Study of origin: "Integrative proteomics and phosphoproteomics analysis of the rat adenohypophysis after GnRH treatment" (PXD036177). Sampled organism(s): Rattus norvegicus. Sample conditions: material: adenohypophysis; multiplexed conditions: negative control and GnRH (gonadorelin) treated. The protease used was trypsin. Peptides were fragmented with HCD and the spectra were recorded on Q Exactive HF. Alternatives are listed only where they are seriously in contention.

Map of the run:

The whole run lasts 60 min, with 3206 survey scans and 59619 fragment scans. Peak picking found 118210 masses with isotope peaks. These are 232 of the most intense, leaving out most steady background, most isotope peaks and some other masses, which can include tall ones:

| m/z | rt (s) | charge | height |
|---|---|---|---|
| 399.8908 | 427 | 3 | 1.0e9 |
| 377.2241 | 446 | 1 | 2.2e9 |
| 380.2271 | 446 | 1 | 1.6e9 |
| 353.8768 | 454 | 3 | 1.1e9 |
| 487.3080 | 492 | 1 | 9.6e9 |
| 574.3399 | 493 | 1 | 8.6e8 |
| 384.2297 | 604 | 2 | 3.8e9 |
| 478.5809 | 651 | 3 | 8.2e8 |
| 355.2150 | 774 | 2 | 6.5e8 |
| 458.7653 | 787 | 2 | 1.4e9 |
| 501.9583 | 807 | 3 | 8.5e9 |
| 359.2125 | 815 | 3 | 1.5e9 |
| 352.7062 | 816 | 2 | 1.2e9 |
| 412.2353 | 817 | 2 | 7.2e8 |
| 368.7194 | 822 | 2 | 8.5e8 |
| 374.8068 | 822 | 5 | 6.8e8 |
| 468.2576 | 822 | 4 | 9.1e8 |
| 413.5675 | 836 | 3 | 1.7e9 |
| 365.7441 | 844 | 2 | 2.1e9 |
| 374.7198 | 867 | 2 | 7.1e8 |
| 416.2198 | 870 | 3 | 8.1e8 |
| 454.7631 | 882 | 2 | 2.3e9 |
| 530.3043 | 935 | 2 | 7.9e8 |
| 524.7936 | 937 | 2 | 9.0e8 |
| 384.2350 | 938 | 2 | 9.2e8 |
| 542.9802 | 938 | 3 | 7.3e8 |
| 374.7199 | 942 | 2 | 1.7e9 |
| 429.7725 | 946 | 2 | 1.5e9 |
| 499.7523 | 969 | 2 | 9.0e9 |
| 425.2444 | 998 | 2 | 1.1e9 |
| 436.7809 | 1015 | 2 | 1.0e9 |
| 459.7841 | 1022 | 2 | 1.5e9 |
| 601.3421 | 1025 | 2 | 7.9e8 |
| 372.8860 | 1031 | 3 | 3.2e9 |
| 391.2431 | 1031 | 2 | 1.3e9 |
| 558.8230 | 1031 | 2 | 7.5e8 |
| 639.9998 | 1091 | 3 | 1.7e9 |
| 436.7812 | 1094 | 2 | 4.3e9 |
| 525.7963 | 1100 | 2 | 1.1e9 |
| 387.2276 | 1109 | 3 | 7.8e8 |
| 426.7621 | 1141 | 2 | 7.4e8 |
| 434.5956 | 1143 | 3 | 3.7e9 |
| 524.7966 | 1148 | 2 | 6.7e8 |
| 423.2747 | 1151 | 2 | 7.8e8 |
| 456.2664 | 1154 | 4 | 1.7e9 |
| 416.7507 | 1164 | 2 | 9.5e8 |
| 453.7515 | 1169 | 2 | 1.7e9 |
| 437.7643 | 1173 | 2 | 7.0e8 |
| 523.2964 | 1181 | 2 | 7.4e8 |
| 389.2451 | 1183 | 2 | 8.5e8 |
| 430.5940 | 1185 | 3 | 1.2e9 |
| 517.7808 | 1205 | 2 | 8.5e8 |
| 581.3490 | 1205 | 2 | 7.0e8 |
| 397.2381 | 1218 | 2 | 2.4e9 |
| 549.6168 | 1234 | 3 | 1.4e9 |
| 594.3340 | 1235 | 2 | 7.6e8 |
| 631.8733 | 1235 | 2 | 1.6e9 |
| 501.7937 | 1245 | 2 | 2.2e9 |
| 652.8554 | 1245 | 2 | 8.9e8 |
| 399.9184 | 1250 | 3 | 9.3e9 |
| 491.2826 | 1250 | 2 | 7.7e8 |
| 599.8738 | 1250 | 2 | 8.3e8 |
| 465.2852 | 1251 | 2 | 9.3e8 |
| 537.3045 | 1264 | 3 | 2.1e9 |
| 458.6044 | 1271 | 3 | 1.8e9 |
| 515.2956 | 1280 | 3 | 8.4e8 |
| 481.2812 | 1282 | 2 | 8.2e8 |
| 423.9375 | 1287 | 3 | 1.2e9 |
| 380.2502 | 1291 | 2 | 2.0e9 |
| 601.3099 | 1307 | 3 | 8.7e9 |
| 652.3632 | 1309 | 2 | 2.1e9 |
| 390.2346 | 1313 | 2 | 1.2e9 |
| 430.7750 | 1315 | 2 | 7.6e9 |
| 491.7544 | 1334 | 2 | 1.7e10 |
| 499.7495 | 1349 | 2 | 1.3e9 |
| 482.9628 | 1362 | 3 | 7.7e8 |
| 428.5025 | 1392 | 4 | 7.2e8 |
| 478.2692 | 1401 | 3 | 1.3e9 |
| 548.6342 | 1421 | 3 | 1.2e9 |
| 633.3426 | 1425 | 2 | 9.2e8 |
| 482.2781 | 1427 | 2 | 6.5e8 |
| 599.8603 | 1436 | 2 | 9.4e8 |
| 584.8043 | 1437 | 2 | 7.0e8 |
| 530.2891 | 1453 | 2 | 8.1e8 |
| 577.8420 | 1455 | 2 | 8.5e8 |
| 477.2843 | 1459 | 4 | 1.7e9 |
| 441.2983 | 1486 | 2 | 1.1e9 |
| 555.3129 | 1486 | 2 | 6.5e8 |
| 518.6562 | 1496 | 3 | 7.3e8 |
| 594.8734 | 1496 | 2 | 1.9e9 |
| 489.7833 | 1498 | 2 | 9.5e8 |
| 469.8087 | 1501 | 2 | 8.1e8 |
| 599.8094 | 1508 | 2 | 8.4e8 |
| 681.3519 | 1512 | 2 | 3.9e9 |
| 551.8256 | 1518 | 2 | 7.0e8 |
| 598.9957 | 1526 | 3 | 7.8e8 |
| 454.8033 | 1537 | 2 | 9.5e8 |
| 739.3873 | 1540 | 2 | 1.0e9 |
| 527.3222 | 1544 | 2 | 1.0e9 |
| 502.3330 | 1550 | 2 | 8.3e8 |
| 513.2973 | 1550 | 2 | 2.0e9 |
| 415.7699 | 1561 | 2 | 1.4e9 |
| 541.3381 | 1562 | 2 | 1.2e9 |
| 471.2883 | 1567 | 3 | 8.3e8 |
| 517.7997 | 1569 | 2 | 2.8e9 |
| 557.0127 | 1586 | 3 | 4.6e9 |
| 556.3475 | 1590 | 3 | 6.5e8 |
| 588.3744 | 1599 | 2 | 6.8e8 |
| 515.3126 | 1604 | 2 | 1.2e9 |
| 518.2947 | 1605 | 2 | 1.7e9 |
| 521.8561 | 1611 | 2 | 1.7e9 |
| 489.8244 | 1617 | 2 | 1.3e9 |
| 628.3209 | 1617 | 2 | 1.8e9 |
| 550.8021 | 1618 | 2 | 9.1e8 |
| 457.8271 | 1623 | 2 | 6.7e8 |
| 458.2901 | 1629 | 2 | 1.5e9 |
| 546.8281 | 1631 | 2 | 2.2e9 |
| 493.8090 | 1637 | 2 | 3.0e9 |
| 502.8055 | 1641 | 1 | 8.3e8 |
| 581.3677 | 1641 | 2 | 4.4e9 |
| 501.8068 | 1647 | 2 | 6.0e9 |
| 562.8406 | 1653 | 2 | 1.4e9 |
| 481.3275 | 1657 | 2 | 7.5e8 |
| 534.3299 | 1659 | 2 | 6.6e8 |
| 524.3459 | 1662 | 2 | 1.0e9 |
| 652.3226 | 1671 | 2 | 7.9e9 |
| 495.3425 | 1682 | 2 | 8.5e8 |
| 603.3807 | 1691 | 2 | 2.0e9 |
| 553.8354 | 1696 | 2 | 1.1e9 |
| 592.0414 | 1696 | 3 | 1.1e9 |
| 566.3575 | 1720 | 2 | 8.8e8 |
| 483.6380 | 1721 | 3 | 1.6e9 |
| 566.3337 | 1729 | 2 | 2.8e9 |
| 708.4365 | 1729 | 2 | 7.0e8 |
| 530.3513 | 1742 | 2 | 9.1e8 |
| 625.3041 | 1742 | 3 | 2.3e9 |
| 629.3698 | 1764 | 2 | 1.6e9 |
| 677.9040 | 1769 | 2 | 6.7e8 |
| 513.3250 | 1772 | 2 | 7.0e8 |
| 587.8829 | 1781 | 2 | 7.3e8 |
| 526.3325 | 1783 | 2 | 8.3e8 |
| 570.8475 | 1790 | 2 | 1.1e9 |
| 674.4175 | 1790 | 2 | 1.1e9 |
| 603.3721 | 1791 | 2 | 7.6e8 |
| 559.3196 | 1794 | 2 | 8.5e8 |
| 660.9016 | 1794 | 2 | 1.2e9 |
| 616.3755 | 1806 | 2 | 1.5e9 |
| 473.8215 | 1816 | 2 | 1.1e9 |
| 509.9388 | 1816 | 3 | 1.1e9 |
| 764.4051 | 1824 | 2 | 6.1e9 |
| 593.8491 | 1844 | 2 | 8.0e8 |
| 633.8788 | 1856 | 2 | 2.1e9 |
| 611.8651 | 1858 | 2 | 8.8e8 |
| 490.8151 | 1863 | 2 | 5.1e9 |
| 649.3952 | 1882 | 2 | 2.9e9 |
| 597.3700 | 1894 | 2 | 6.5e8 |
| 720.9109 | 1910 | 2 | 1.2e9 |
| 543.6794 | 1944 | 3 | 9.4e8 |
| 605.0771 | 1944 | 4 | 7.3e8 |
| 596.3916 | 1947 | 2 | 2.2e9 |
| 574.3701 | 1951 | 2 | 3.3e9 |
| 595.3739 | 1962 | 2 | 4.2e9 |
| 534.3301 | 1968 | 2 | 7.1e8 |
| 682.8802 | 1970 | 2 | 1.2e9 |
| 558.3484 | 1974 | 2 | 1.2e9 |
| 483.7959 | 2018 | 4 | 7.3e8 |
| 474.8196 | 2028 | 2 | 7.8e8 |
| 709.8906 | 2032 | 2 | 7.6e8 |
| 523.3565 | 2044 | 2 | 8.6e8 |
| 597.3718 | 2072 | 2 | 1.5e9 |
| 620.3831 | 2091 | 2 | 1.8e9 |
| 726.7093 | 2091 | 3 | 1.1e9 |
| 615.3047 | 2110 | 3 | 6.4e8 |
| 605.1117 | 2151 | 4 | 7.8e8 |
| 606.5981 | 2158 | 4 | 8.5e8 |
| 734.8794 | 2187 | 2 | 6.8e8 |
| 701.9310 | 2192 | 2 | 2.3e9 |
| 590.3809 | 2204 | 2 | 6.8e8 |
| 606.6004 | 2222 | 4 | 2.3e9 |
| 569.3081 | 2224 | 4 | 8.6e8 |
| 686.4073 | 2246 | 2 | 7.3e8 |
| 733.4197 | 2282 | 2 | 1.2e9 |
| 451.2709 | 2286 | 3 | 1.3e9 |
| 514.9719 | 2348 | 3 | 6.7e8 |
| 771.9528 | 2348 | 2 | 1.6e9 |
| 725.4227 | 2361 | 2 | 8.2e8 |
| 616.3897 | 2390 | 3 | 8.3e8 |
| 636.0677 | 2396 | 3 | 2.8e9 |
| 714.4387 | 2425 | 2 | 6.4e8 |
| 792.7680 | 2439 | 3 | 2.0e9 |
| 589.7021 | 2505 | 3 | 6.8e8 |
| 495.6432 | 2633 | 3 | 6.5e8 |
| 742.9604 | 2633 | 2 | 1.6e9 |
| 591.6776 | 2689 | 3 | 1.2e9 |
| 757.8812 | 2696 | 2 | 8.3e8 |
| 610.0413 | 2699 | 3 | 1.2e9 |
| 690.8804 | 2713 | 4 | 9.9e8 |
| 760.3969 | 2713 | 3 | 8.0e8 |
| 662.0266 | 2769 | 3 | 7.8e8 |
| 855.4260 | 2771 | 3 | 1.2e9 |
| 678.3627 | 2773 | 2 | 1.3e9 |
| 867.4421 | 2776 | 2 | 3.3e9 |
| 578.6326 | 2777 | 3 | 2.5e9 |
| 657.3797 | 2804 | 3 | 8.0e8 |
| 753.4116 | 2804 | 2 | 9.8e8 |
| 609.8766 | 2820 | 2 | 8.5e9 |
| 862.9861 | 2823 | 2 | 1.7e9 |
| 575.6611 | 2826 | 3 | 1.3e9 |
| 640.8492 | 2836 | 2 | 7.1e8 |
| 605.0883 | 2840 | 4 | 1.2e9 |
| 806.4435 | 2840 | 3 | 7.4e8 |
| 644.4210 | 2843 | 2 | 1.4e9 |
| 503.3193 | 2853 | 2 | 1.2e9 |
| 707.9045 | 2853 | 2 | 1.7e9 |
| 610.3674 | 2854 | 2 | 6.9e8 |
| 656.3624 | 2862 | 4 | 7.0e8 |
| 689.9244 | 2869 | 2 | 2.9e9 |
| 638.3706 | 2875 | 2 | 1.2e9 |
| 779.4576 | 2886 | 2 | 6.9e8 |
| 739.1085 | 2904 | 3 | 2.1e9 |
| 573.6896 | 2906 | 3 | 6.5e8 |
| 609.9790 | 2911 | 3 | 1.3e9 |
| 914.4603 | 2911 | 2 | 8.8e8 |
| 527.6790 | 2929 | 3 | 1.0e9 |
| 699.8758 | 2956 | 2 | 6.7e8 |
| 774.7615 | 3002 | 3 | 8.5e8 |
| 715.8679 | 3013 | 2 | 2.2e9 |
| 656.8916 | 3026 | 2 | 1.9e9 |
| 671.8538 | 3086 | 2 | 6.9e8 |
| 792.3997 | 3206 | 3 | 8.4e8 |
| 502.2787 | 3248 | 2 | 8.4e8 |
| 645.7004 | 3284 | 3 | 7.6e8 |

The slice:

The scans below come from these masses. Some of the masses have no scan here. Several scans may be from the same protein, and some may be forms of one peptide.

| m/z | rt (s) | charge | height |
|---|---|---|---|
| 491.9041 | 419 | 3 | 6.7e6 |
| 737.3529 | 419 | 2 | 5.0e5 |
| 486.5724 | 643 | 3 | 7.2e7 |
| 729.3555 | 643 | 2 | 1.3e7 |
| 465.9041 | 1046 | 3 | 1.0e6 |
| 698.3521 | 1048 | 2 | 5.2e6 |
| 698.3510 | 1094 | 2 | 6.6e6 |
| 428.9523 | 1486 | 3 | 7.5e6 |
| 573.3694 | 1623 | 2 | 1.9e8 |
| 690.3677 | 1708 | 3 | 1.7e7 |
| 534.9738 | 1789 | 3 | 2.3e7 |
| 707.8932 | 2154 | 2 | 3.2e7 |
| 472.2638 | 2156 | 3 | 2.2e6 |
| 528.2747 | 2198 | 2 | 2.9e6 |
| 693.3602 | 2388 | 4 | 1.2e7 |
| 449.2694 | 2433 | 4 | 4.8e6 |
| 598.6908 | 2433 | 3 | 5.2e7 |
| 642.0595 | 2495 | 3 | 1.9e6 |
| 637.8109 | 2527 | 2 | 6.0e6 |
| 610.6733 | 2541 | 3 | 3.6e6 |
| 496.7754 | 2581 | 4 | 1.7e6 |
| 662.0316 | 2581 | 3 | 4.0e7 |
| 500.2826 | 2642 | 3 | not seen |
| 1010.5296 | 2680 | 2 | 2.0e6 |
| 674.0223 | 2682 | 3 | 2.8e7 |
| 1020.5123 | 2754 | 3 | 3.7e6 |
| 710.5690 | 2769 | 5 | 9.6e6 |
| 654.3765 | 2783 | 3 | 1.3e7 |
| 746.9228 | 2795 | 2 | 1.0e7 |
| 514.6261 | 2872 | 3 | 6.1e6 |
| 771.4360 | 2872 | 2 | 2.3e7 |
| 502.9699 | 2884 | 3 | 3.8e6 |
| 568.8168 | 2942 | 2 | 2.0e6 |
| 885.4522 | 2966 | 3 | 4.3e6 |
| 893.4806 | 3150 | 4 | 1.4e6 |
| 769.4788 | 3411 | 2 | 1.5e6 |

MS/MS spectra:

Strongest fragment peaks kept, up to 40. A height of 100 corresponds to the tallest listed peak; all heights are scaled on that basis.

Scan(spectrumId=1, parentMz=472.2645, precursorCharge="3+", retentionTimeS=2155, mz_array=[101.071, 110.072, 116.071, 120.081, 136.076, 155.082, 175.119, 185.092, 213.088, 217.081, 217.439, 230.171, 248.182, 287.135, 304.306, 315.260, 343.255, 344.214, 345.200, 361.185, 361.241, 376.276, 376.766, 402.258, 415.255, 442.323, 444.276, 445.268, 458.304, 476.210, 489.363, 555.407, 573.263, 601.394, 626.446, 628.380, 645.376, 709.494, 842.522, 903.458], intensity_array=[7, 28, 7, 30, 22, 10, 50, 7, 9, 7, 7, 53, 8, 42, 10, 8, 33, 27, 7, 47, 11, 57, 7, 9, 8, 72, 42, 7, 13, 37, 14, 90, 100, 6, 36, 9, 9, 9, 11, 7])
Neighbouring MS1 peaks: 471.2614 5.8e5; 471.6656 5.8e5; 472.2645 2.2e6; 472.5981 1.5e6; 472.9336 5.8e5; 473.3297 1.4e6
Marked peaks: y1 at 175.119 | internal DP-CO at 185.092 | internal DP at 213.088 | internal TD at 217.081 | intact tag at 230.171 | y5 2+ at 287.135 | a1 at 315.260 | b1 at 343.255 | y3 at 361.185 | b2 at 442.323 | y4 at 476.210 | b3 at 555.407 | y5 at 573.263 | b4 at 626.446 | b6 at 842.522
Match: (tmt)-IVLATDPDADR (99%)

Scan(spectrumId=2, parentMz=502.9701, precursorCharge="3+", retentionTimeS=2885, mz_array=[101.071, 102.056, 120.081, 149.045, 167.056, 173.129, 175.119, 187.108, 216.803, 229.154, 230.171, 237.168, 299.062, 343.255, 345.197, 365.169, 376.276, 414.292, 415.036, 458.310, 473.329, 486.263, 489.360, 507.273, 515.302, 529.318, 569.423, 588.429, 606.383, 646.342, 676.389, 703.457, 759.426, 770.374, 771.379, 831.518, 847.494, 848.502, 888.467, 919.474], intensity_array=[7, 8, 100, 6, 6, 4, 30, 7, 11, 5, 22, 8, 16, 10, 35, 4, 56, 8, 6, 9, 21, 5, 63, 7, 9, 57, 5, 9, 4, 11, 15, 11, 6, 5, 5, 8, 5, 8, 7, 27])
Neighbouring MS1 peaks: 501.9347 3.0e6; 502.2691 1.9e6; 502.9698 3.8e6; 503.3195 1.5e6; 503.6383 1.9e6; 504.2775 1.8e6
Marked peaks: immonium Q at 101.071 | immonium F at 120.081 | intact tag at 230.171 | b1 at 343.255 | y1 at 376.276 | b2 at 414.292 | y2 at 489.360 | b3 at 529.318 | y3 at 588.429 | b4 at 676.389 | y4 at 703.457 | y5 at 831.518 | b6 at 919.474
Match: (tmt)-IADFQDVLK(tmt) (99%)

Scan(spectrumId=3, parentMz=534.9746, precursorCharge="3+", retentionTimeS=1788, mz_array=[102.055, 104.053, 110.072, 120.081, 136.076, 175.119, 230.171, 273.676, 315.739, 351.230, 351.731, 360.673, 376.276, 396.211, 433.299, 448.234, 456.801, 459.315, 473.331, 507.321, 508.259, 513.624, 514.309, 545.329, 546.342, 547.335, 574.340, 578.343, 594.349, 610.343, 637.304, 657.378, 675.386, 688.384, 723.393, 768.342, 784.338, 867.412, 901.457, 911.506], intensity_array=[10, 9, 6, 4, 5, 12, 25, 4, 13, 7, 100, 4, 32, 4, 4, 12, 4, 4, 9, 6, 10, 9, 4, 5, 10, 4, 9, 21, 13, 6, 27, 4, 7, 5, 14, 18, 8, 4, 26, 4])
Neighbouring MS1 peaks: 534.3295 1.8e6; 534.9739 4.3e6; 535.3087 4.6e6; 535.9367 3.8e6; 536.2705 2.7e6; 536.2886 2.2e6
Marked peaks: y1 at 175.119 | intact tag at 230.171 | b2 2+ at 351.731 | y3 at 448.234 | b4 2+ at 456.801 | b6 2+ at 578.343 | y7 at 901.457
Match: (tmt)-K(tmt)DPLQDIC(cam)R (98%)

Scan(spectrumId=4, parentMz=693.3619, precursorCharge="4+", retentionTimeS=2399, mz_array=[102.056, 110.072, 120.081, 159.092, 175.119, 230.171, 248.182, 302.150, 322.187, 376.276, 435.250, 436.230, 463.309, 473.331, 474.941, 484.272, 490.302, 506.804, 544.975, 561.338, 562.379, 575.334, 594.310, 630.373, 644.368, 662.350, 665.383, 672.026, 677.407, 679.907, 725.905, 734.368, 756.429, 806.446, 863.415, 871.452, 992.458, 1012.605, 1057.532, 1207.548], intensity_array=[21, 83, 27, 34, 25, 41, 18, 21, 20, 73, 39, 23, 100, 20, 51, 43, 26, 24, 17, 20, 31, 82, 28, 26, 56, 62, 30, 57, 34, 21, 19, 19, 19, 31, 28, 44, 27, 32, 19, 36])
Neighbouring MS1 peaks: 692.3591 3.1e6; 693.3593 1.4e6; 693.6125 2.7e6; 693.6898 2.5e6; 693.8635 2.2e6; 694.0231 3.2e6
Marked peaks: immonium E at 102.056 | immonium H at 110.072 | immonium F at 120.081 | y1 at 175.119 | intact tag at 230.171 | internal PGF at 302.150 | b10 3+ at 435.250 | b11 3+ at 484.272 | y4 at 490.302 | b7 2+ at 506.804 | b8 2+ at 575.334 | b11 2+ at 725.905 | y6 at 734.368 | y7 at 863.415 | y8 at 992.458 | b7 at 1012.605 | y10 at 1207.548
Match: (tmt)-LRDEAVVHPGFLSQEEEDTLTR (90%)

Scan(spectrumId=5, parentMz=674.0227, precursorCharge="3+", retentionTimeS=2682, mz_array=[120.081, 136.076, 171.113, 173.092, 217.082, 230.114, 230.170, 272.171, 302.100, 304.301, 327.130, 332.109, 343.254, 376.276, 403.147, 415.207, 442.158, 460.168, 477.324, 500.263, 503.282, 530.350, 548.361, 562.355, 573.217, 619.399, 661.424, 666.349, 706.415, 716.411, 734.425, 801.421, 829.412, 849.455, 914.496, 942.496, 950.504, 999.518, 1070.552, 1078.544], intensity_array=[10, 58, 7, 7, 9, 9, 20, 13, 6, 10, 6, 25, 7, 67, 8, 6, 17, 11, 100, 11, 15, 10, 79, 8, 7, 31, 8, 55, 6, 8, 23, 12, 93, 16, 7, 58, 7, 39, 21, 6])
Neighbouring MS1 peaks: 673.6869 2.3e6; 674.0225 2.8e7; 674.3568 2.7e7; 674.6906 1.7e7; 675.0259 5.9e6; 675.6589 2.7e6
Marked peaks: immonium Y at 136.076 | internal IG at 171.113 | internal AT at 173.092 | internal TD at 217.082 | internal GAT at 230.114 | intact tag at 230.170 | internal DDA at 302.100 | internal TDD at 332.109 | b1 at 343.254 | y1 at 376.276 | internal ATDD at 403.147 | y2 at 477.324 | b2 at 503.282 | y3-H2O at 530.350 | y3 at 548.361 | y4 at 619.399 | b3 at 666.349 | y5-H2O at 716.411 | y5 at 734.425 | a4 at 801.421 | b4 at 829.412 | y6 at 849.455 | a5 at 914.496 | b5 at 942.496 | y7 at 950.504 | b6 at 999.518 | b7 at 1070.552
Match: (tmt)-LC(cam)YYIGATDDAATK(tmt) (99%)

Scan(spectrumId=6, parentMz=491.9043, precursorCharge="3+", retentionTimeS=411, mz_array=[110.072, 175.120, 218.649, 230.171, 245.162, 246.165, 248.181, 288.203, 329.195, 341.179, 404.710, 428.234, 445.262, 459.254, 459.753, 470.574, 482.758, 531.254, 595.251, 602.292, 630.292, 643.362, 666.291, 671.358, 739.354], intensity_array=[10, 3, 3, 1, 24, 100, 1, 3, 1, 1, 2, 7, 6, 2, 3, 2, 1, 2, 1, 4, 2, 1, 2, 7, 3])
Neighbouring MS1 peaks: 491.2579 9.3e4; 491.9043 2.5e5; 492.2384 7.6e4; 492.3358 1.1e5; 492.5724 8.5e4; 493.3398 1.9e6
Marked peaks: immonium H at 110.072 | y1 at 175.120 | intact tag at 230.171 | y3-CH4SO at 329.195 | b5 2+ at 404.710 | b2-NH3 at 428.234 | b2 at 445.262 | precursor-CH4SO 3+ at 470.574 | y5-CH4SO at 531.254 | y5 at 595.251 | y6-CH4SO at 602.292 | a4 at 643.362 | y6 at 666.291 | b4 at 671.358 | y7-CH4SO at 739.354
Match: (tmt)-TNPEHASDAM(ox)R (99%)

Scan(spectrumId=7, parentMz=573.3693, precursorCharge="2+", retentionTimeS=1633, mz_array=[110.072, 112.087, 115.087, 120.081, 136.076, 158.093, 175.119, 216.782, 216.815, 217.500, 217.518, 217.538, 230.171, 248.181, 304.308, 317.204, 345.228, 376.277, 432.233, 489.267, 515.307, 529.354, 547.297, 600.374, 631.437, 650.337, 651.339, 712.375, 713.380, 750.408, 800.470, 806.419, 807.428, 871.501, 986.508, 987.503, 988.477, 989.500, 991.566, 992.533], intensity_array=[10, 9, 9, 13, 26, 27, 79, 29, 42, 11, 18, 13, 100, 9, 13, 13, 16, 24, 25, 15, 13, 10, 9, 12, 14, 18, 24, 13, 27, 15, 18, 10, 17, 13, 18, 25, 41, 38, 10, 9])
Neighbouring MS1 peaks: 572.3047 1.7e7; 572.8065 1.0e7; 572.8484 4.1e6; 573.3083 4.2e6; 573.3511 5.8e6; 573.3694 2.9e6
Marked peaks: -
Match: no peptide assigned

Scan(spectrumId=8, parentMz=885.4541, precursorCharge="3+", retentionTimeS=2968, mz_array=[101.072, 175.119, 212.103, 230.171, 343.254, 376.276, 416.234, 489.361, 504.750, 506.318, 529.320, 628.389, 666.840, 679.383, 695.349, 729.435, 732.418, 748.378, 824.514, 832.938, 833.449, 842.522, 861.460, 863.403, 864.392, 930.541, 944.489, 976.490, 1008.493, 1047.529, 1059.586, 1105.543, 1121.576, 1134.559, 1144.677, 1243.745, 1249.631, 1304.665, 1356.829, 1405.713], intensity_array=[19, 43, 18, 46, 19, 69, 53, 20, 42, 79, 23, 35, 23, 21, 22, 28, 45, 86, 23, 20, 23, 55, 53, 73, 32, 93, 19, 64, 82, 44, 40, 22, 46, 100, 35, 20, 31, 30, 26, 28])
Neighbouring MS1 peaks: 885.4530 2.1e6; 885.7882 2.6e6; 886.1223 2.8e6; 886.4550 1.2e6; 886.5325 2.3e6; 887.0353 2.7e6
Marked peaks: immonium Q at 101.072 | y1 at 175.119 | intact tag at 230.171 | b1 at 343.254 | b2 at 506.318 | b4 at 732.418 | y7 at 748.378 | b5 at 861.460 | y8 at 863.403 | b6-CH4SO at 944.489 | y9 at 976.490 | b6 at 1008.493 | y10 at 1047.529 | b7 at 1121.576 | y11 at 1134.559 | b8 at 1249.631 | y13 at 1304.665 | y14 at 1405.713
Match: (tmt)-IYPEEM(ox)IQTGISAIDGMNSIAR (99%)

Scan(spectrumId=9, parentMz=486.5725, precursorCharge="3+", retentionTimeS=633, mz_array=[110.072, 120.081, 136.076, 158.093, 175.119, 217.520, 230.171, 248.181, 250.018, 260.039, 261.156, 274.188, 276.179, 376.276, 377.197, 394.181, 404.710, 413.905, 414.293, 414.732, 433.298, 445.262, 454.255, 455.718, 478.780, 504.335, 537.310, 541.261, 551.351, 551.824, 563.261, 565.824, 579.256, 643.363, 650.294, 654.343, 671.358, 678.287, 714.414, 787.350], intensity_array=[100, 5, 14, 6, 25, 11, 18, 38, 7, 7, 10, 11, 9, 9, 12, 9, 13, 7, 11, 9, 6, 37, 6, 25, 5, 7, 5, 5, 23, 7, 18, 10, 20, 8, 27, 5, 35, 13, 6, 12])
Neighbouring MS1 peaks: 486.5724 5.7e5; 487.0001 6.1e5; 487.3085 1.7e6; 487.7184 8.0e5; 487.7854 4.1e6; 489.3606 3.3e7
Relative to scan 6, the neutral mass is about 16.00 Da lighter. Shared peaks include that scan's b2, b4, b5 2+ and y1. Shifted by that mass: that scan's y5 to 579.256, y6 to 650.294.
Marked peaks: immonium H at 110.072 | y1-NH3 at 158.093 | y1 at 175.119 | intact tag at 230.171 | y3 at 377.197 | y7 2+ at 394.181 | b5 2+ at 404.710 | b2 at 445.262 | b8 2+ at 541.261 | y5 at 579.256 | a4 at 643.363 | y6 at 650.294 | b4 at 671.358 | y7 at 787.350
Match: (tmt)-TNPEHASDAMR (99%)

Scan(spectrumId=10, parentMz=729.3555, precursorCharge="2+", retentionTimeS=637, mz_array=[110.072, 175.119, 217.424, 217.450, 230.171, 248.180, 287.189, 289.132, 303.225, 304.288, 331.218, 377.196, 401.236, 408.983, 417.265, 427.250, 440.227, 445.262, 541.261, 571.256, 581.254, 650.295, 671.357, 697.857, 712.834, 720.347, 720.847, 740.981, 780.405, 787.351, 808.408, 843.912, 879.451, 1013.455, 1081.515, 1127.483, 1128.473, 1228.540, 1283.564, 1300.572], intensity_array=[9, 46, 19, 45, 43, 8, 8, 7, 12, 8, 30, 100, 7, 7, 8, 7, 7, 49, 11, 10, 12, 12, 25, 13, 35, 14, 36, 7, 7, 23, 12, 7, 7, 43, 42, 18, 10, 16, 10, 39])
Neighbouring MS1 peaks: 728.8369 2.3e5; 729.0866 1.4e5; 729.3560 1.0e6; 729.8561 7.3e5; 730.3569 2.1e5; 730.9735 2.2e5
Same neutral mass as scan 9, in a different charge state and at about the same time. Recurring here: scan 9's b2, b4, b8 2+, y1, y3, y6 and y7.
Marked peaks: immonium H at 110.072 | y1 at 175.119 | intact tag at 230.171 | y2-NH3 at 289.132 | a1 at 303.225 | b1 at 331.218 | y3 at 377.196 | a2 at 417.265 | b2-H2O at 427.250 | b6 2+ at 440.227 | b2 at 445.262 | b8 2+ at 541.261 | y6 at 650.295 | b4 at 671.357 | precursor-H2O 2+ at 720.347 | precursor-NH3 2+ at 720.847 | y7 at 787.351 | b5 at 808.408 | b6 at 879.451 | y9 at 1013.455 | b8 at 1081.515 | y10 at 1127.483
Match: (tmt)-TNPEHASDAMR (99%)

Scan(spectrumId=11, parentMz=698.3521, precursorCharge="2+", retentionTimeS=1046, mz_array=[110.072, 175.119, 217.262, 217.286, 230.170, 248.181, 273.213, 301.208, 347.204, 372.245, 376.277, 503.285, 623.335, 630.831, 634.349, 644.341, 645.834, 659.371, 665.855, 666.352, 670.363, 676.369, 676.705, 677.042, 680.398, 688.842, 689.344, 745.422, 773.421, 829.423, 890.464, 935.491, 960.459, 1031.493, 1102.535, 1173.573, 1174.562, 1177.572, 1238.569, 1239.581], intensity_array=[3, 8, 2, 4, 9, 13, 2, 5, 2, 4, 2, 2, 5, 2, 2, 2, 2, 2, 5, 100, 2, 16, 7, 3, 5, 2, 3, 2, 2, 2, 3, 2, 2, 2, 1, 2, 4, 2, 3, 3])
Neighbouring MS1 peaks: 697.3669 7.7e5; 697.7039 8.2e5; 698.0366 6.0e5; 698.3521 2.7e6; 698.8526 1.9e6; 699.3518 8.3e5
Marked peaks: y1 at 175.119 | intact tag at 230.170 | a1 at 273.213 | b1 at 301.208 | y3 at 347.204 | b2 at 372.245 | b3 at 503.285 | b5 at 659.371 | precursor-CH4SO 2+ at 666.352 | precursor-H2O 2+ at 689.344 | a6 at 745.422 | b6 at 773.421 | y8-CH4SO at 829.423 | y9-CH4SO at 960.459 | b8-H2O at 1031.493
Match: (tmt)-AAMGVNM(ox)ETAR (85%); alternatively anything else (15%)

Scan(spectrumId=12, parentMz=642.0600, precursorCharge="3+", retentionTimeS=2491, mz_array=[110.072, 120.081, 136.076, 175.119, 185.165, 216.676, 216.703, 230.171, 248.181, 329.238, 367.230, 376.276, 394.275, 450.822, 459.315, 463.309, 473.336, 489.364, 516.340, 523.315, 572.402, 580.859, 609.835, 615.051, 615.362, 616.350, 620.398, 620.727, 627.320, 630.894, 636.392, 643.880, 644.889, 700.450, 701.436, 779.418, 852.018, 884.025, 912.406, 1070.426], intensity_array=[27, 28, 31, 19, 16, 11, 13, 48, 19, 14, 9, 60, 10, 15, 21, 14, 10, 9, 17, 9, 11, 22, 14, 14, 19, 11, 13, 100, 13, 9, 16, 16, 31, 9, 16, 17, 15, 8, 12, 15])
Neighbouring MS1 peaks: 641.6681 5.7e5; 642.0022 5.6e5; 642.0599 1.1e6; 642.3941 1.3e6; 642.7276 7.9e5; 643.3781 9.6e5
Marked peaks: intact tag at 230.171 | y1 at 376.276 | b3 2+ at 394.275 | b4 2+ at 450.822 | y2-CH4SO at 459.315 | b5 2+ at 516.340 | y2 at 523.315 | b6 2+ at 580.859 | precursor-CH4SO 3+ at 620.727 | y3 at 636.392 | b7 2+ at 644.889 | b8 2+ at 701.436
Match: (tmt)-K(tmt)VTLMEQLM(ox)K(tmt) (99%)

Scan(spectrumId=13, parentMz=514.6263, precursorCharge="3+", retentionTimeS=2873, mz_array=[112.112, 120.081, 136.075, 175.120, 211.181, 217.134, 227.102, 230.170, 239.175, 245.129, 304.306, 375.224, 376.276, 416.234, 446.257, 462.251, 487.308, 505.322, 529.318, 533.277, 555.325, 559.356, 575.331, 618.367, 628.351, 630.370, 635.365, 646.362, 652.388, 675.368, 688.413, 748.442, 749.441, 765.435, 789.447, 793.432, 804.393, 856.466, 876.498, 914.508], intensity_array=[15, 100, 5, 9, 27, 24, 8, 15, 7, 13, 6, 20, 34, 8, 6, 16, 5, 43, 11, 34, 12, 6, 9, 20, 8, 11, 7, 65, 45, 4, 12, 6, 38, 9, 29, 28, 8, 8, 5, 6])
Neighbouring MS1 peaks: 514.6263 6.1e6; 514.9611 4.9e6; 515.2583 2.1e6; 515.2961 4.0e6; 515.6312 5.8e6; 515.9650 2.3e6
Marked peaks: immonium F at 120.081 | internal FP-CO at 217.134 | intact tag at 230.170 | internal FP at 245.129 | y4 2+ at 375.224 | y1 at 376.276 | y2-H2O at 487.308 | y2 at 505.322 | b3 at 533.277 | a4 at 618.367 | b4-H2O at 628.351 | y3-NH3 at 635.365 | b4 at 646.362 | y3 at 652.388 | y4 at 749.441 | a5 at 765.435 | b5 at 793.432
Match: (tmt)-DTSLFPFEK(tmt) (99%)

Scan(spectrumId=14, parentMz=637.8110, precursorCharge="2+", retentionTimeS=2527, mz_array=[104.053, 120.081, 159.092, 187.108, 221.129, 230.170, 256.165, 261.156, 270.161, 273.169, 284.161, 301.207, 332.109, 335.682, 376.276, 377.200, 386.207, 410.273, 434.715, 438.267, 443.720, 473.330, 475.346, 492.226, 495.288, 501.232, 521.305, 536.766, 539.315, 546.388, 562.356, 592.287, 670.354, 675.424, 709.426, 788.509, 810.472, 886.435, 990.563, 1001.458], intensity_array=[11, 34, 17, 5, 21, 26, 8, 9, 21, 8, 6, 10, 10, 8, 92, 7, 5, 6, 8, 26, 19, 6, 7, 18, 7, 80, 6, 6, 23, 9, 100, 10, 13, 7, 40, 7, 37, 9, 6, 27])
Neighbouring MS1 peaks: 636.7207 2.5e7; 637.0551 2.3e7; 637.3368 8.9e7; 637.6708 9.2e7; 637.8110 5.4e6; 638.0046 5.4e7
Marked peaks: -
Match: none found
Some peaks fit a peptide that may have been co-isolated: (tmt)-AHTMTDDVTFWK(tmt) (3+), giving y1 at 376.276 | b2 at 438.267 | b3 at 539.315 | y2 at 562.356 | b4 at 670.354 | y3 at 709.426 | y4 at 810.472 | b7 at 1001.458

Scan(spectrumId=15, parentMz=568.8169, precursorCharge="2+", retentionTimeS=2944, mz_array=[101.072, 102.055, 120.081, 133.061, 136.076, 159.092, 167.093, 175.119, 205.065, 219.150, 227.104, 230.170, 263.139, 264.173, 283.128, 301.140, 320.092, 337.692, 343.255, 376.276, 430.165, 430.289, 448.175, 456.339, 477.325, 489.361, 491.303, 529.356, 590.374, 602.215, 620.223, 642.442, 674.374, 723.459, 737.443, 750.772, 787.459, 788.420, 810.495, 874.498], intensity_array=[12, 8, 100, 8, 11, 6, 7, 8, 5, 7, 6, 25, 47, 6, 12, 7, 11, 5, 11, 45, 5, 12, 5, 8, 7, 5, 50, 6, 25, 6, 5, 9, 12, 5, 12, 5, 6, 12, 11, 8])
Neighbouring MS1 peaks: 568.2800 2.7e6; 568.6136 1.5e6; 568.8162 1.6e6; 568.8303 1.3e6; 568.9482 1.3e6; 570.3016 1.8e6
Marked peaks: immonium F at 120.081 | intact tag at 230.170 | y2 at 263.139 | b1 at 343.255 | b2 at 430.289 | b4 at 674.374 | b5-CH4SO at 723.459 | b5 at 787.459 | b6-CH4SO at 810.495 | b6 at 874.498
Match: (tmt)-ISPM(ox)LSPF (95%)

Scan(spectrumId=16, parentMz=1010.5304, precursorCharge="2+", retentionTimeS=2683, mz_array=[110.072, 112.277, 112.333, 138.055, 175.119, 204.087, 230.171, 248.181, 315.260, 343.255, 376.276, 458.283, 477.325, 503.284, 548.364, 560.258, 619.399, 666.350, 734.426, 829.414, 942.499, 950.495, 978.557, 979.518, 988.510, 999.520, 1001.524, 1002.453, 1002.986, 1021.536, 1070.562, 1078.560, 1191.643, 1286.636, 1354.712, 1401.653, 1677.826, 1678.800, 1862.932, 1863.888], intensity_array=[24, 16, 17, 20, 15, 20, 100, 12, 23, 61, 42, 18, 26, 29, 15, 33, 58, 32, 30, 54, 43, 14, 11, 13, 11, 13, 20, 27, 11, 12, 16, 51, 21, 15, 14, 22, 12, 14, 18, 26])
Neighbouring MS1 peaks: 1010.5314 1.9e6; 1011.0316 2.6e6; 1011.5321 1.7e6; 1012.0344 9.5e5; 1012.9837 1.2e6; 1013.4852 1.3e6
The same neutral mass as scan 5, at another charge and at about the same time. Shared peaks include scan 5's b6, b7, y1, y2, y3, y4, y5 and y7.
Marked peaks: intact tag at 230.171 | a1 at 315.260 | b1 at 343.255 | y1 at 376.276 | y2 at 477.325 | b2 at 503.284 | y3 at 548.364 | y4 at 619.399 | b3 at 666.350 | y5 at 734.426 | b4 at 829.414 | b5 at 942.499 | y7 at 950.495 | b6 at 999.520 | precursor-H2O 2+ at 1001.524 | y8 at 1021.536 | b7 at 1070.562 | y9 at 1078.560 | y10 at 1191.643 | b9 at 1286.636 | y11 at 1354.712 | b10 at 1401.653
Match: (tmt)-LC(cam)YYIGATDDAATK(tmt) (99%)

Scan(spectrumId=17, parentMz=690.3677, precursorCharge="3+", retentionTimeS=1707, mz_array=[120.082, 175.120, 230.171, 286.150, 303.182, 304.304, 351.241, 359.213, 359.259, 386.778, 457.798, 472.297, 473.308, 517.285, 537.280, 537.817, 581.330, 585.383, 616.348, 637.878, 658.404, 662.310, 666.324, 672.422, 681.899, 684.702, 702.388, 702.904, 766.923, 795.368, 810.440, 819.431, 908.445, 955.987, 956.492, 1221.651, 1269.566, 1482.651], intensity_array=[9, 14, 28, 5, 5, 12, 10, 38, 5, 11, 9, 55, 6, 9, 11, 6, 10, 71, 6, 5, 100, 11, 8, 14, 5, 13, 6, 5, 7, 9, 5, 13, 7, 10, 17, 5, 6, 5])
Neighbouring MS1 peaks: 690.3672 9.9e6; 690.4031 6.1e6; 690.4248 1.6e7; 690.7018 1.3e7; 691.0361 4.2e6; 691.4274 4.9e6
Marked peaks: immonium F at 120.082 | y1 at 175.120 | intact tag at 230.171 | y2-NH3 at 286.150 | y2 at 303.182 | b2 2+ at 351.241 | b4 2+ at 457.798 | y4 at 537.280 | b5 2+ at 537.817 | b6 2+ at 581.330 | b7 2+ at 637.878 | y5 at 666.324 | precursor-NH3 3+ at 684.702 | b8 2+ at 702.388 | b9 2+ at 766.923 | y6 at 795.368 | b10 2+ at 810.440 | y7 at 908.445 | y10 at 1269.566 | y12 at 1482.651
Match: (tmt)-K(tmt)NVNC(cam)SIEESFQR (99%)

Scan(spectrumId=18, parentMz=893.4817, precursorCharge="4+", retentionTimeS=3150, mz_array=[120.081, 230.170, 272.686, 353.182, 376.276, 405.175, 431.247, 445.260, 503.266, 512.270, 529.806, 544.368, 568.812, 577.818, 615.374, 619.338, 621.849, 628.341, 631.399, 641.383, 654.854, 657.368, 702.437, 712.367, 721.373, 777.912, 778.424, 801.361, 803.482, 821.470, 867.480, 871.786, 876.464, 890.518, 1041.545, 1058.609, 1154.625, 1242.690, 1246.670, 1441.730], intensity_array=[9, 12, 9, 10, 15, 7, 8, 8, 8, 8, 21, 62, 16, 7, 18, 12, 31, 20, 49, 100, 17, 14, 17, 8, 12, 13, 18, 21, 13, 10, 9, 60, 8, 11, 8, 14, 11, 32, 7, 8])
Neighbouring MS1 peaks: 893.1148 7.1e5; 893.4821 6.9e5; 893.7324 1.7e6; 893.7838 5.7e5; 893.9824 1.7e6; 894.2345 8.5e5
Marked peaks: immonium F at 120.081 | intact tag at 230.170 | y3 2+ at 272.686 | internal APSP at 353.182 | y1 at 376.276 | internal DAFA at 405.175 | b3 at 445.260 | y9 2+ at 529.806 | y3 at 544.368 | y11 2+ at 621.849 | y4 at 631.399 | b5 at 641.383 | y12 2+ at 657.368 | y5 at 702.437 | y6 at 803.482 | b7 at 867.480 | y7 at 890.518 | b9 at 1041.545 | y9 at 1058.609 | b10 at 1154.625 | y11 at 1242.690 | b13 at 1441.730
Match: (tmt)-GASPVPESSLTADLLSVDAFAAPSPASTASPAK(tmt) (90%)

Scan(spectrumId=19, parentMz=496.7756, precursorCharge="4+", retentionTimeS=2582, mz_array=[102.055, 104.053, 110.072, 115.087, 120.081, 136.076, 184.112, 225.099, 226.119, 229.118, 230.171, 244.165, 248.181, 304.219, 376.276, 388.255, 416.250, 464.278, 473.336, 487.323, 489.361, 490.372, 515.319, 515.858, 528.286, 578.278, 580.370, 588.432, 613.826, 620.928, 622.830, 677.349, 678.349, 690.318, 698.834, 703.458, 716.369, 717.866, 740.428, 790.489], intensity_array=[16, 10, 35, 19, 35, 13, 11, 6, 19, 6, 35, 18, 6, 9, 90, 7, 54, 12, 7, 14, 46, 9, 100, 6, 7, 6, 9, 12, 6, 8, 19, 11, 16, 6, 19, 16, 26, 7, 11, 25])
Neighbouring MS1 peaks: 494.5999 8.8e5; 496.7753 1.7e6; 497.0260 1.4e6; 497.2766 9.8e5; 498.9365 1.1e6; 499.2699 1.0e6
Marked peaks: immonium M at 104.053 | immonium H at 110.072 | internal HS at 225.099 | internal PQ at 226.119 | intact tag at 230.171 | y1 at 376.276 | a1 at 388.255 | b1 at 416.250 | y6 2+ at 464.278 | a2 at 487.323 | y2 at 489.361 | b2 at 515.319 | y3 at 588.432 | y9-H2O 2+ at 613.826 | y9 2+ at 622.830 | y10-NH3 2+ at 678.349 | b10-NH3 2+ at 690.318 | b10 2+ at 698.834 | y4 at 703.458 | b4 at 740.428 | y5 at 790.489
Match: (tmt)-WVPQMADHSDVLK(tmt) (99%)

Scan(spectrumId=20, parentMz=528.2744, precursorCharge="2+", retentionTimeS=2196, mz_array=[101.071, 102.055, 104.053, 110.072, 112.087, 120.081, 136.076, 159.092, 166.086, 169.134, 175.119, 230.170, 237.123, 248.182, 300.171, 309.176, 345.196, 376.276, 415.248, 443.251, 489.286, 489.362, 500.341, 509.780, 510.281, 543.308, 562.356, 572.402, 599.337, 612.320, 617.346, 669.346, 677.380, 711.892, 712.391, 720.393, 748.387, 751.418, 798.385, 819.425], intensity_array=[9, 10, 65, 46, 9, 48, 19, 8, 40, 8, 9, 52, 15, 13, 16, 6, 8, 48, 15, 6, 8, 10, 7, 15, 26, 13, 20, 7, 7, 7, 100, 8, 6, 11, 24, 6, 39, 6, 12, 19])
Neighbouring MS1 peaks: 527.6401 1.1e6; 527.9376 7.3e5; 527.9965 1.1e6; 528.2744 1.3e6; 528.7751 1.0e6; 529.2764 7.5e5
Marked peaks: immonium Q at 101.071 | immonium M at 104.053 | immonium F at 120.081 | y1 at 166.086 | intact tag at 230.170 | y2 at 237.123 | b3 at 489.286 | b4-H2O at 599.337 | b4 at 617.346 | a5 at 720.393 | b5 at 748.387 | b6 at 819.425
Match: (tmt)-TASQMAAF (98%)

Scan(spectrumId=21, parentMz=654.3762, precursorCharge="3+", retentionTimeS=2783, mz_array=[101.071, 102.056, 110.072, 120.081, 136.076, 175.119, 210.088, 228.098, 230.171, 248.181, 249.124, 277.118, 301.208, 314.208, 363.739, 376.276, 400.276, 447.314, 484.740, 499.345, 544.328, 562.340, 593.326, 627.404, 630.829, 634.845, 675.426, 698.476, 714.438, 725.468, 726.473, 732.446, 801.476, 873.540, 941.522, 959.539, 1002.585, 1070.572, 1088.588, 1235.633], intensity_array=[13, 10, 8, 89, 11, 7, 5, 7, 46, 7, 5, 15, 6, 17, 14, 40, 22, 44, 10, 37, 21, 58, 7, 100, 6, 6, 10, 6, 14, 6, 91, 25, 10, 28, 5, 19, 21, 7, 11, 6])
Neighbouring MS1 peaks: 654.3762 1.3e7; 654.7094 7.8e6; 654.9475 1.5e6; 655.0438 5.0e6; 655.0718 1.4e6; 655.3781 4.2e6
Marked peaks: immonium Q at 101.071 | immonium E at 102.056 | immonium F at 120.081 | internal GTS(-h2o)-H2O at 210.088 | internal GTS(-h2o) at 228.098 | intact tag at 230.171 | internal FE-CO at 249.124 | internal FE at 277.118 | b1 at 301.208 | y1 at 376.276 | b2 at 400.276 | y2 at 447.314 | b3 at 499.345 | y3-H2O at 544.328 | y3 at 562.340 | b4 at 627.404 | y4 at 675.426 | a5 at 698.476 | y5-H2O at 714.438 | b5 at 726.473 | y5 at 732.446 | y6 at 801.476 | b6 at 873.540 | y8-H2O at 941.522 | y8 at 959.539 | b7 at 1002.585 | y9-H2O at 1070.572 | y9 at 1088.588
Match: (tmt)-AVVQVFEGTS(-h2o)GIDAK(tmt) (55%); alternatively (tmt)-AVVQVFEGT(-h2o)SGIDAK(tmt) (35%)
The peaks do not settle the modification site.

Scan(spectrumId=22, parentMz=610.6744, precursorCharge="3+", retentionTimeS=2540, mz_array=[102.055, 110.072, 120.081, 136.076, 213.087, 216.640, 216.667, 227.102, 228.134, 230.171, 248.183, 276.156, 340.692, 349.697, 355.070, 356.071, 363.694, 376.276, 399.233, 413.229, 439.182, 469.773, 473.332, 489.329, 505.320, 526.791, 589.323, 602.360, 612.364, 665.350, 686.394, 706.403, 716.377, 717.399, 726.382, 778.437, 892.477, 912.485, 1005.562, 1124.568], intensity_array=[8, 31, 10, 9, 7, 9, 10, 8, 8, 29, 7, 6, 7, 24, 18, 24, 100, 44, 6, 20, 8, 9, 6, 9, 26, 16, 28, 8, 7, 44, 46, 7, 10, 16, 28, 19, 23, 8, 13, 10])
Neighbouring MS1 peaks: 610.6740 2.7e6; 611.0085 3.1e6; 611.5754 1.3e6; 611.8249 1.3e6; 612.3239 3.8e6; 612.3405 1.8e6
Marked peaks: immonium E at 102.055 | immonium H at 110.072 | internal LN at 228.134 | intact tag at 230.171 | b4 2+ at 363.694 | y1 at 376.276 | b5 2+ at 413.229 | b6 2+ at 469.773 | y2 at 505.320 | b7 2+ at 526.791 | b3 at 589.323 | y3 at 665.350 | b4 at 726.382 | y4 at 778.437 | y5 at 892.477 | y6 at 1005.562
Match: (tmt)-MLN(deam)HVLNIC(cam)EK(tmt) (90%)

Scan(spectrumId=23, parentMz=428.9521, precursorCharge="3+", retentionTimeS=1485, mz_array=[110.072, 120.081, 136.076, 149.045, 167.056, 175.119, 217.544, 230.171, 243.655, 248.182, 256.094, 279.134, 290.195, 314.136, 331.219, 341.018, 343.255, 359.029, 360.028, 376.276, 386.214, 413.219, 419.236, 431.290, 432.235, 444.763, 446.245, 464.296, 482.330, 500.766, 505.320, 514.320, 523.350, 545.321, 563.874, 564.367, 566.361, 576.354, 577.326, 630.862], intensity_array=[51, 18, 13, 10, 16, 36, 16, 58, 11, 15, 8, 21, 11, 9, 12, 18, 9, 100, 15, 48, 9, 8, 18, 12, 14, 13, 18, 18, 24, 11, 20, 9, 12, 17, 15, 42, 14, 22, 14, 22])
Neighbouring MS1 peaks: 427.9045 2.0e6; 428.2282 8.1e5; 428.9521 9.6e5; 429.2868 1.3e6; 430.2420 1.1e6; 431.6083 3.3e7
Marked peaks: intact tag at 230.171 | b3-NH3 2+ at 290.195 | b1 at 343.255 | y1 at 376.276 | b2-NH3 at 482.330 | y2 at 505.320 | y3 at 576.354
Match: (tmt)-IRPLAEK(tmt) (75%); alternatively (tmt)-IRPIAEK(tmt) (15%); alternatively (tmt)-LLPRAEK(tmt) (5%)

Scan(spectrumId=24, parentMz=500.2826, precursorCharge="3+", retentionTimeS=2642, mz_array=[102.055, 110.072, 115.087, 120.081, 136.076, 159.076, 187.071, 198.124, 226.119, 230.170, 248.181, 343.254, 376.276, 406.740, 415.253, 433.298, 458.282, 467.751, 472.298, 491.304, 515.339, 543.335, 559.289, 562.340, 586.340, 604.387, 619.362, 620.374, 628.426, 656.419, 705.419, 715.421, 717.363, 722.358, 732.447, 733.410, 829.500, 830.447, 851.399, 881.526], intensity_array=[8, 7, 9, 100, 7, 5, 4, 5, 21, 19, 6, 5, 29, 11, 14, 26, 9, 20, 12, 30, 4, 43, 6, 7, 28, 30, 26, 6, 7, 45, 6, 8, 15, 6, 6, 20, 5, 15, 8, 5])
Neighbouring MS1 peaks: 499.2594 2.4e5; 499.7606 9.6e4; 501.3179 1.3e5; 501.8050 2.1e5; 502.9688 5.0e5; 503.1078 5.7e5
Marked peaks: immonium E at 102.055 | immonium F at 120.081 | intact tag at 230.170 | y1 at 376.276 | y2 at 433.298 | b2 at 458.282 | y3 at 562.340 | b3 at 586.340 | y4 at 619.362 | a4 at 705.419 | b4 at 733.410
Match: (tmt)-VEQFFGEGK(tmt) (99%)

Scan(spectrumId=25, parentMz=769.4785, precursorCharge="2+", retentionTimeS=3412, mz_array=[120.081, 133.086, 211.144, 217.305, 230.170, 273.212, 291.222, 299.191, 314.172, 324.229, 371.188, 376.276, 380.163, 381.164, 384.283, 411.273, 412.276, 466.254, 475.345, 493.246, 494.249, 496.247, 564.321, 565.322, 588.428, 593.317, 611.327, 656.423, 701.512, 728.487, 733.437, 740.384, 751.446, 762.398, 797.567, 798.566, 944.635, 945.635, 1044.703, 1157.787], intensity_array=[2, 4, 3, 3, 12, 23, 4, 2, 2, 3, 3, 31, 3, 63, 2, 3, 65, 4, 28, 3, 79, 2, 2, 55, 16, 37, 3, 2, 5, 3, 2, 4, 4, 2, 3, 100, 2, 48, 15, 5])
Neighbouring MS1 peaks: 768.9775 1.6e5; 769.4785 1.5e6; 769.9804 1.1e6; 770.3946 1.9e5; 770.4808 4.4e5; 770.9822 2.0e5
Marked peaks: immonium F at 120.081 | internal PL at 211.144 | intact tag at 230.170 | internal PLI at 324.229 | y1 at 376.276 | b1 at 381.164 | a2 at 466.254 | y2 at 475.345 | b2 at 494.249 | a3 at 565.322 | y3 at 588.428 | b3 at 593.317 | y4 at 701.512 | b4 at 740.384 | y5 at 798.566 | y6 at 945.635 | y7 at 1044.703 | y8 at 1157.787
Match: (tmt)-C(triox)LVFPLIVK(tmt) (90%)

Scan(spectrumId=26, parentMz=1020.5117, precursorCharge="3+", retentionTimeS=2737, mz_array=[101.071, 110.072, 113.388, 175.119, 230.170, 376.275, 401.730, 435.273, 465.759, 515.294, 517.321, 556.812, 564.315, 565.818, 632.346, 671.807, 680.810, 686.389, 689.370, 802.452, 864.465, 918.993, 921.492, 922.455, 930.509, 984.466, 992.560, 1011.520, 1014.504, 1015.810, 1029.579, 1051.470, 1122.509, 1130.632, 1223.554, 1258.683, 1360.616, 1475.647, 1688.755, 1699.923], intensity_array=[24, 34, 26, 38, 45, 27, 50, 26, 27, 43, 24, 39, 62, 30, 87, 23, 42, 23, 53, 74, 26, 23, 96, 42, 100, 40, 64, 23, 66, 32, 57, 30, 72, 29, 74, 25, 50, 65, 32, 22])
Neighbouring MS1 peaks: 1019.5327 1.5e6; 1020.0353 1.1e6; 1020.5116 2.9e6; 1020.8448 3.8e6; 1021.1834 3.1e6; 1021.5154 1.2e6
Marked peaks: immonium Q at 101.071 | immonium H at 110.072 | y1 at 175.119 | intact tag at 230.170 | y3 at 435.273 | b3 at 517.321 | y4 at 564.315 | b4 at 632.346 | y11-H2O 2+ at 671.807 | y11 2+ at 680.810 | b5 at 689.370 | b6 at 802.452 | b15 2+ at 918.993 | b7 at 930.509 | precursor-H2O 3+ at 1014.504 | b8 at 1029.579 | y8 at 1051.470 | y9 at 1122.509 | b9 at 1130.632 | y10 at 1223.554 | b10 at 1258.683 | y11 at 1360.616 | y12 at 1475.647 | y14 at 1688.755 | b14 at 1699.923
Match: (tmt)-STVDGLQVTQLNVDHTAENEDELFR (99%)

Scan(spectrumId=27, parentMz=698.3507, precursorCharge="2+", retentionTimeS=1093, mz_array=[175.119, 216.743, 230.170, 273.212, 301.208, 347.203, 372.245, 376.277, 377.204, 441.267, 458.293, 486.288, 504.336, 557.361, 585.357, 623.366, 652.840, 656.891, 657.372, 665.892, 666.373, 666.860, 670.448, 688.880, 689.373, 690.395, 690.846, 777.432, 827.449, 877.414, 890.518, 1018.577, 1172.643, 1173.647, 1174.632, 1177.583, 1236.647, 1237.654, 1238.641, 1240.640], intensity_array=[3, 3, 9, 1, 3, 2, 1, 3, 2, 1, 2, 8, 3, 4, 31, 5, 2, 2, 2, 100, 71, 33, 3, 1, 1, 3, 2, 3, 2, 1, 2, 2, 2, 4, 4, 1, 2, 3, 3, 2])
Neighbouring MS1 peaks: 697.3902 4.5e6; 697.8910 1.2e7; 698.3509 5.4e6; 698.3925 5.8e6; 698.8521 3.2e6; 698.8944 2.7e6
Same precursor as scan 11. A modification may sit on another residue here, which would move the fragments between the two sites. Recurring here: scan 11's b1, b2, y1 and y3.
Marked peaks: y1 at 175.119 | intact tag at 230.170 | a1 at 273.212 | b1 at 301.208 | y3 at 347.203 | b2 at 372.245 | y8 at 877.414
Match: (tmt)-AAM(ox)GVNMETAR (55%); alternatively anything else (45%)

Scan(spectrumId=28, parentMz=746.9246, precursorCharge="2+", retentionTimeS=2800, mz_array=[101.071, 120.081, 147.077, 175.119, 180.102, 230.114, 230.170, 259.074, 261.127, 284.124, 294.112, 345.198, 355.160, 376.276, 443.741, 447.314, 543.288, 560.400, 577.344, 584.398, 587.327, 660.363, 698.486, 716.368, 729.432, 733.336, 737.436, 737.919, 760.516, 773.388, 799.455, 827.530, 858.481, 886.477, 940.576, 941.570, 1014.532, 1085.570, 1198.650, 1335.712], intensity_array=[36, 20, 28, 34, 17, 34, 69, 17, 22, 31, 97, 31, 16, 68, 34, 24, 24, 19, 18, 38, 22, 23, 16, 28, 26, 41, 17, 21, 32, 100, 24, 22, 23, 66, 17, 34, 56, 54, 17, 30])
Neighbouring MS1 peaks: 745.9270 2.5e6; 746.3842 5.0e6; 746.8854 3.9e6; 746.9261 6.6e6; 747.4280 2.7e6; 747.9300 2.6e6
Marked peaks: intact tag at 230.170 | b1 at 345.198 | y1 at 376.276 | y2 at 447.314 | y3 at 560.400 | b4 at 733.336 | precursor-H2O 2+ at 737.919 | y5 at 760.516
Match: (tmt)-DSWDSILAK(tmt) (99%)

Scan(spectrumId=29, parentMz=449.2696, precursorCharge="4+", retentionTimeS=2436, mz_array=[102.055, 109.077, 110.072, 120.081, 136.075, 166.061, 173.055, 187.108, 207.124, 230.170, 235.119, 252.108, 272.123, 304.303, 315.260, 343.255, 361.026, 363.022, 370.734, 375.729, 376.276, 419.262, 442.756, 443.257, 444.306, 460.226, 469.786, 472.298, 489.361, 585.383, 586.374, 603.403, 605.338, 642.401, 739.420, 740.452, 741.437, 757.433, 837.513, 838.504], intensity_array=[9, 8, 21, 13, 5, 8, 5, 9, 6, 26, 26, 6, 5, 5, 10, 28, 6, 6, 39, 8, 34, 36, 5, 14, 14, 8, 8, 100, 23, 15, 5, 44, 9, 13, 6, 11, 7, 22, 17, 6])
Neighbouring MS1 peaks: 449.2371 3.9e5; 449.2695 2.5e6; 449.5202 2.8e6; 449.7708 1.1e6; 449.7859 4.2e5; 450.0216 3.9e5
Marked peaks: immonium E at 102.055 | immonium H at 110.072 | internal GD at 173.055 | internal PH-CO at 207.124 | intact tag at 230.170 | internal PH at 235.119 | internal HN at 252.108 | internal GDV at 272.123 | a1 at 315.260 | b1 at 343.255 | y4 2+ at 370.734 | y1 at 376.276 | y5 2+ at 419.262 | a2 at 444.306 | y6 2+ at 469.786 | b2 at 472.298 | y2 at 489.361 | b3 at 585.383 | y3-NH3 at 586.374 | y3 at 603.403 | y9 2+ at 605.338 | b4 at 642.401 | b5-H2O at 739.420 | b5 at 757.433 | y5 at 837.513
Match: (tmt)-IELGDVTPHNIK(tmt) (99%)

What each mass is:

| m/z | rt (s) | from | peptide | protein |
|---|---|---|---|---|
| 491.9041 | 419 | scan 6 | (tmt)-TNPEHASDAM(ox)R | Rbm3 |
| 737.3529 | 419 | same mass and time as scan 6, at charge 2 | (tmt)-TNPEHASDAM(ox)R | Rbm3 |
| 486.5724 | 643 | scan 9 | (tmt)-TNPEHASDAMR | Rbm3 |
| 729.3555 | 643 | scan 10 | (tmt)-TNPEHASDAMR | Rbm3 |
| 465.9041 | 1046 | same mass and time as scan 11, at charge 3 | (tmt)-AAMGVNM(ox)ETAR | Atp6v1b2 |
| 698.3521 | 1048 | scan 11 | (tmt)-AAMGVNM(ox)ETAR | Atp6v1b2 |
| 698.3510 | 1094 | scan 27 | (tmt)-AAM(ox)GVNMETAR (uncertain) | Atp6v1b2, if the peptide is right |
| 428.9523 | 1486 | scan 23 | (tmt)-IRPLAEK(tmt) (I or L uncertain) | Kdm5a |
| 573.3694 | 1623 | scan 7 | unknown | - |
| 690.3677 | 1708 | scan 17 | (tmt)-K(tmt)NVNC(cam)SIEESFQR | Hmgcl |
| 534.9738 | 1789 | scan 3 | (tmt)-K(tmt)DPLQDIC(cam)R | Pgm2l1 |
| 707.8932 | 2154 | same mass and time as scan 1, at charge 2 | (tmt)-IVLATDPDADR | Pgm2l1 |
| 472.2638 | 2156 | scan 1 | (tmt)-IVLATDPDADR | Pgm2l1 |
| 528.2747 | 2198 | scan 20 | (tmt)-TASQMAAF | Ankmy2 |
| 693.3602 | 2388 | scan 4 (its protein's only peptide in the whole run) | (tmt)-LRDEAVVHPGFLSQEEEDTLTR | Alkbh7 (rests on one peptide) |
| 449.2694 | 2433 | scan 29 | (tmt)-IELGDVTPHNIK(tmt) | Naa50 |
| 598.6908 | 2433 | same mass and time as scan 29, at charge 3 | (tmt)-IELGDVTPHNIK(tmt) | Naa50 |
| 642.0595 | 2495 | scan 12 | (tmt)-K(tmt)VTLMEQLM(ox)K(tmt) | Pgm2l1 |
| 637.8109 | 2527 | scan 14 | unknown | - |
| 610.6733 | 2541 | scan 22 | (tmt)-MLN(deam)HVLNIC(cam)EK(tmt) | Naa50 |
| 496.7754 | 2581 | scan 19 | (tmt)-WVPQMADHSDVLK(tmt) | Hmgcl |
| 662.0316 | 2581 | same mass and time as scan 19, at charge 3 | (tmt)-WVPQMADHSDVLK(tmt) | Hmgcl |
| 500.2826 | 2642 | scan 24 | (tmt)-VEQFFGEGK(tmt) | Kdm5a |
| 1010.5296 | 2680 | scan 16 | (tmt)-LC(cam)YYIGATDDAATK(tmt) | Manf |
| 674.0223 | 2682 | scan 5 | (tmt)-LC(cam)YYIGATDDAATK(tmt) | Manf |
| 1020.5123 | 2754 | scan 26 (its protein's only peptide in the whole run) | (tmt)-STVDGLQVTQLNVDHTAENEDELFR | Tab1 (rests on one peptide) |
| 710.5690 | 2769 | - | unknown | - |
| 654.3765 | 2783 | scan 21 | (tmt)-AVVQVFEGTS(-h2o)GIDAK(tmt) (site uncertain) | Atp6v1b2 |
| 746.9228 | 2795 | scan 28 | (tmt)-DSWDSILAK(tmt) | Tbc1d13 |
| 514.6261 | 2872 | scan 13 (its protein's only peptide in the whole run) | (tmt)-DTSLFPFEK(tmt) | Mrpl40 (rests on one peptide) |
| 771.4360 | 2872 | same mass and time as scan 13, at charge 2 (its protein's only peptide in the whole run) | (tmt)-DTSLFPFEK(tmt) | Mrpl40 (rests on one peptide) |
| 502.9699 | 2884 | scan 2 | (tmt)-IADFQDVLK(tmt) | Tbc1d13 |
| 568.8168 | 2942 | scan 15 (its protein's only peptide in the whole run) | (tmt)-ISPM(ox)LSPF | Babam2 (rests on one peptide) |
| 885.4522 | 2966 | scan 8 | (tmt)-IYPEEM(ox)IQTGISAIDGMNSIAR | Atp6v1b2 |
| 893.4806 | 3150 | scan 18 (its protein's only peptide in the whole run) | (tmt)-GASPVPESSLTADLLSVDAFAAPSPASTASPAK(tmt) | Snap91 (or a close relative) (rests on one peptide) |
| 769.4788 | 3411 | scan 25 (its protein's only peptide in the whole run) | (tmt)-C(triox)LVFPLIVK(tmt) | Oxa1l (rests on one peptide) |

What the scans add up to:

- Scans 1, 3 and 12: 3 peptides of RCG40012, isoform CRA_a (Pgm2l1, A6I6M0). These scans cover residues 229-237, 327-337 and 467-476 of its 621 residues.
- Scans 2 and 28: 2 peptides of TBC1 domain family, member 13 (Tbc1d13, A0ABK0LAM5). These scans cover residues 70-78 and 118-126 of its 461 residues.
- Scans 8, 11 and 21: 3 peptides of V-type proton ATPase subunit B, brain isoform (Atp6v1b2, P62815). These scans cover residues 94-108, 164-185 and 232-242 of its 511 residues. Scan 27 may belong here too.
- Scans 17 and 19: 2 peptides of Hydroxymethylglutaryl-CoA lyase, mitochondrial (Hmgcl, P97519). These scans cover residues 81-93 and 137-149 of its 325 residues.
- Scans 22 and 29: 2 peptides of N-alpha-acetyltransferase 50 (Naa50, A0A8I5ZQ10). These scans cover residues 27-38 and 113-123 of its 190 residues.
- Scans 23 and 24: 2 peptides of [histone H3]-trimethyl-L-lysine(4) demethylase (Kdm5a, A0A096MJZ8). These scans cover residues 39-45 and 1513-1521 of its 1690 residues.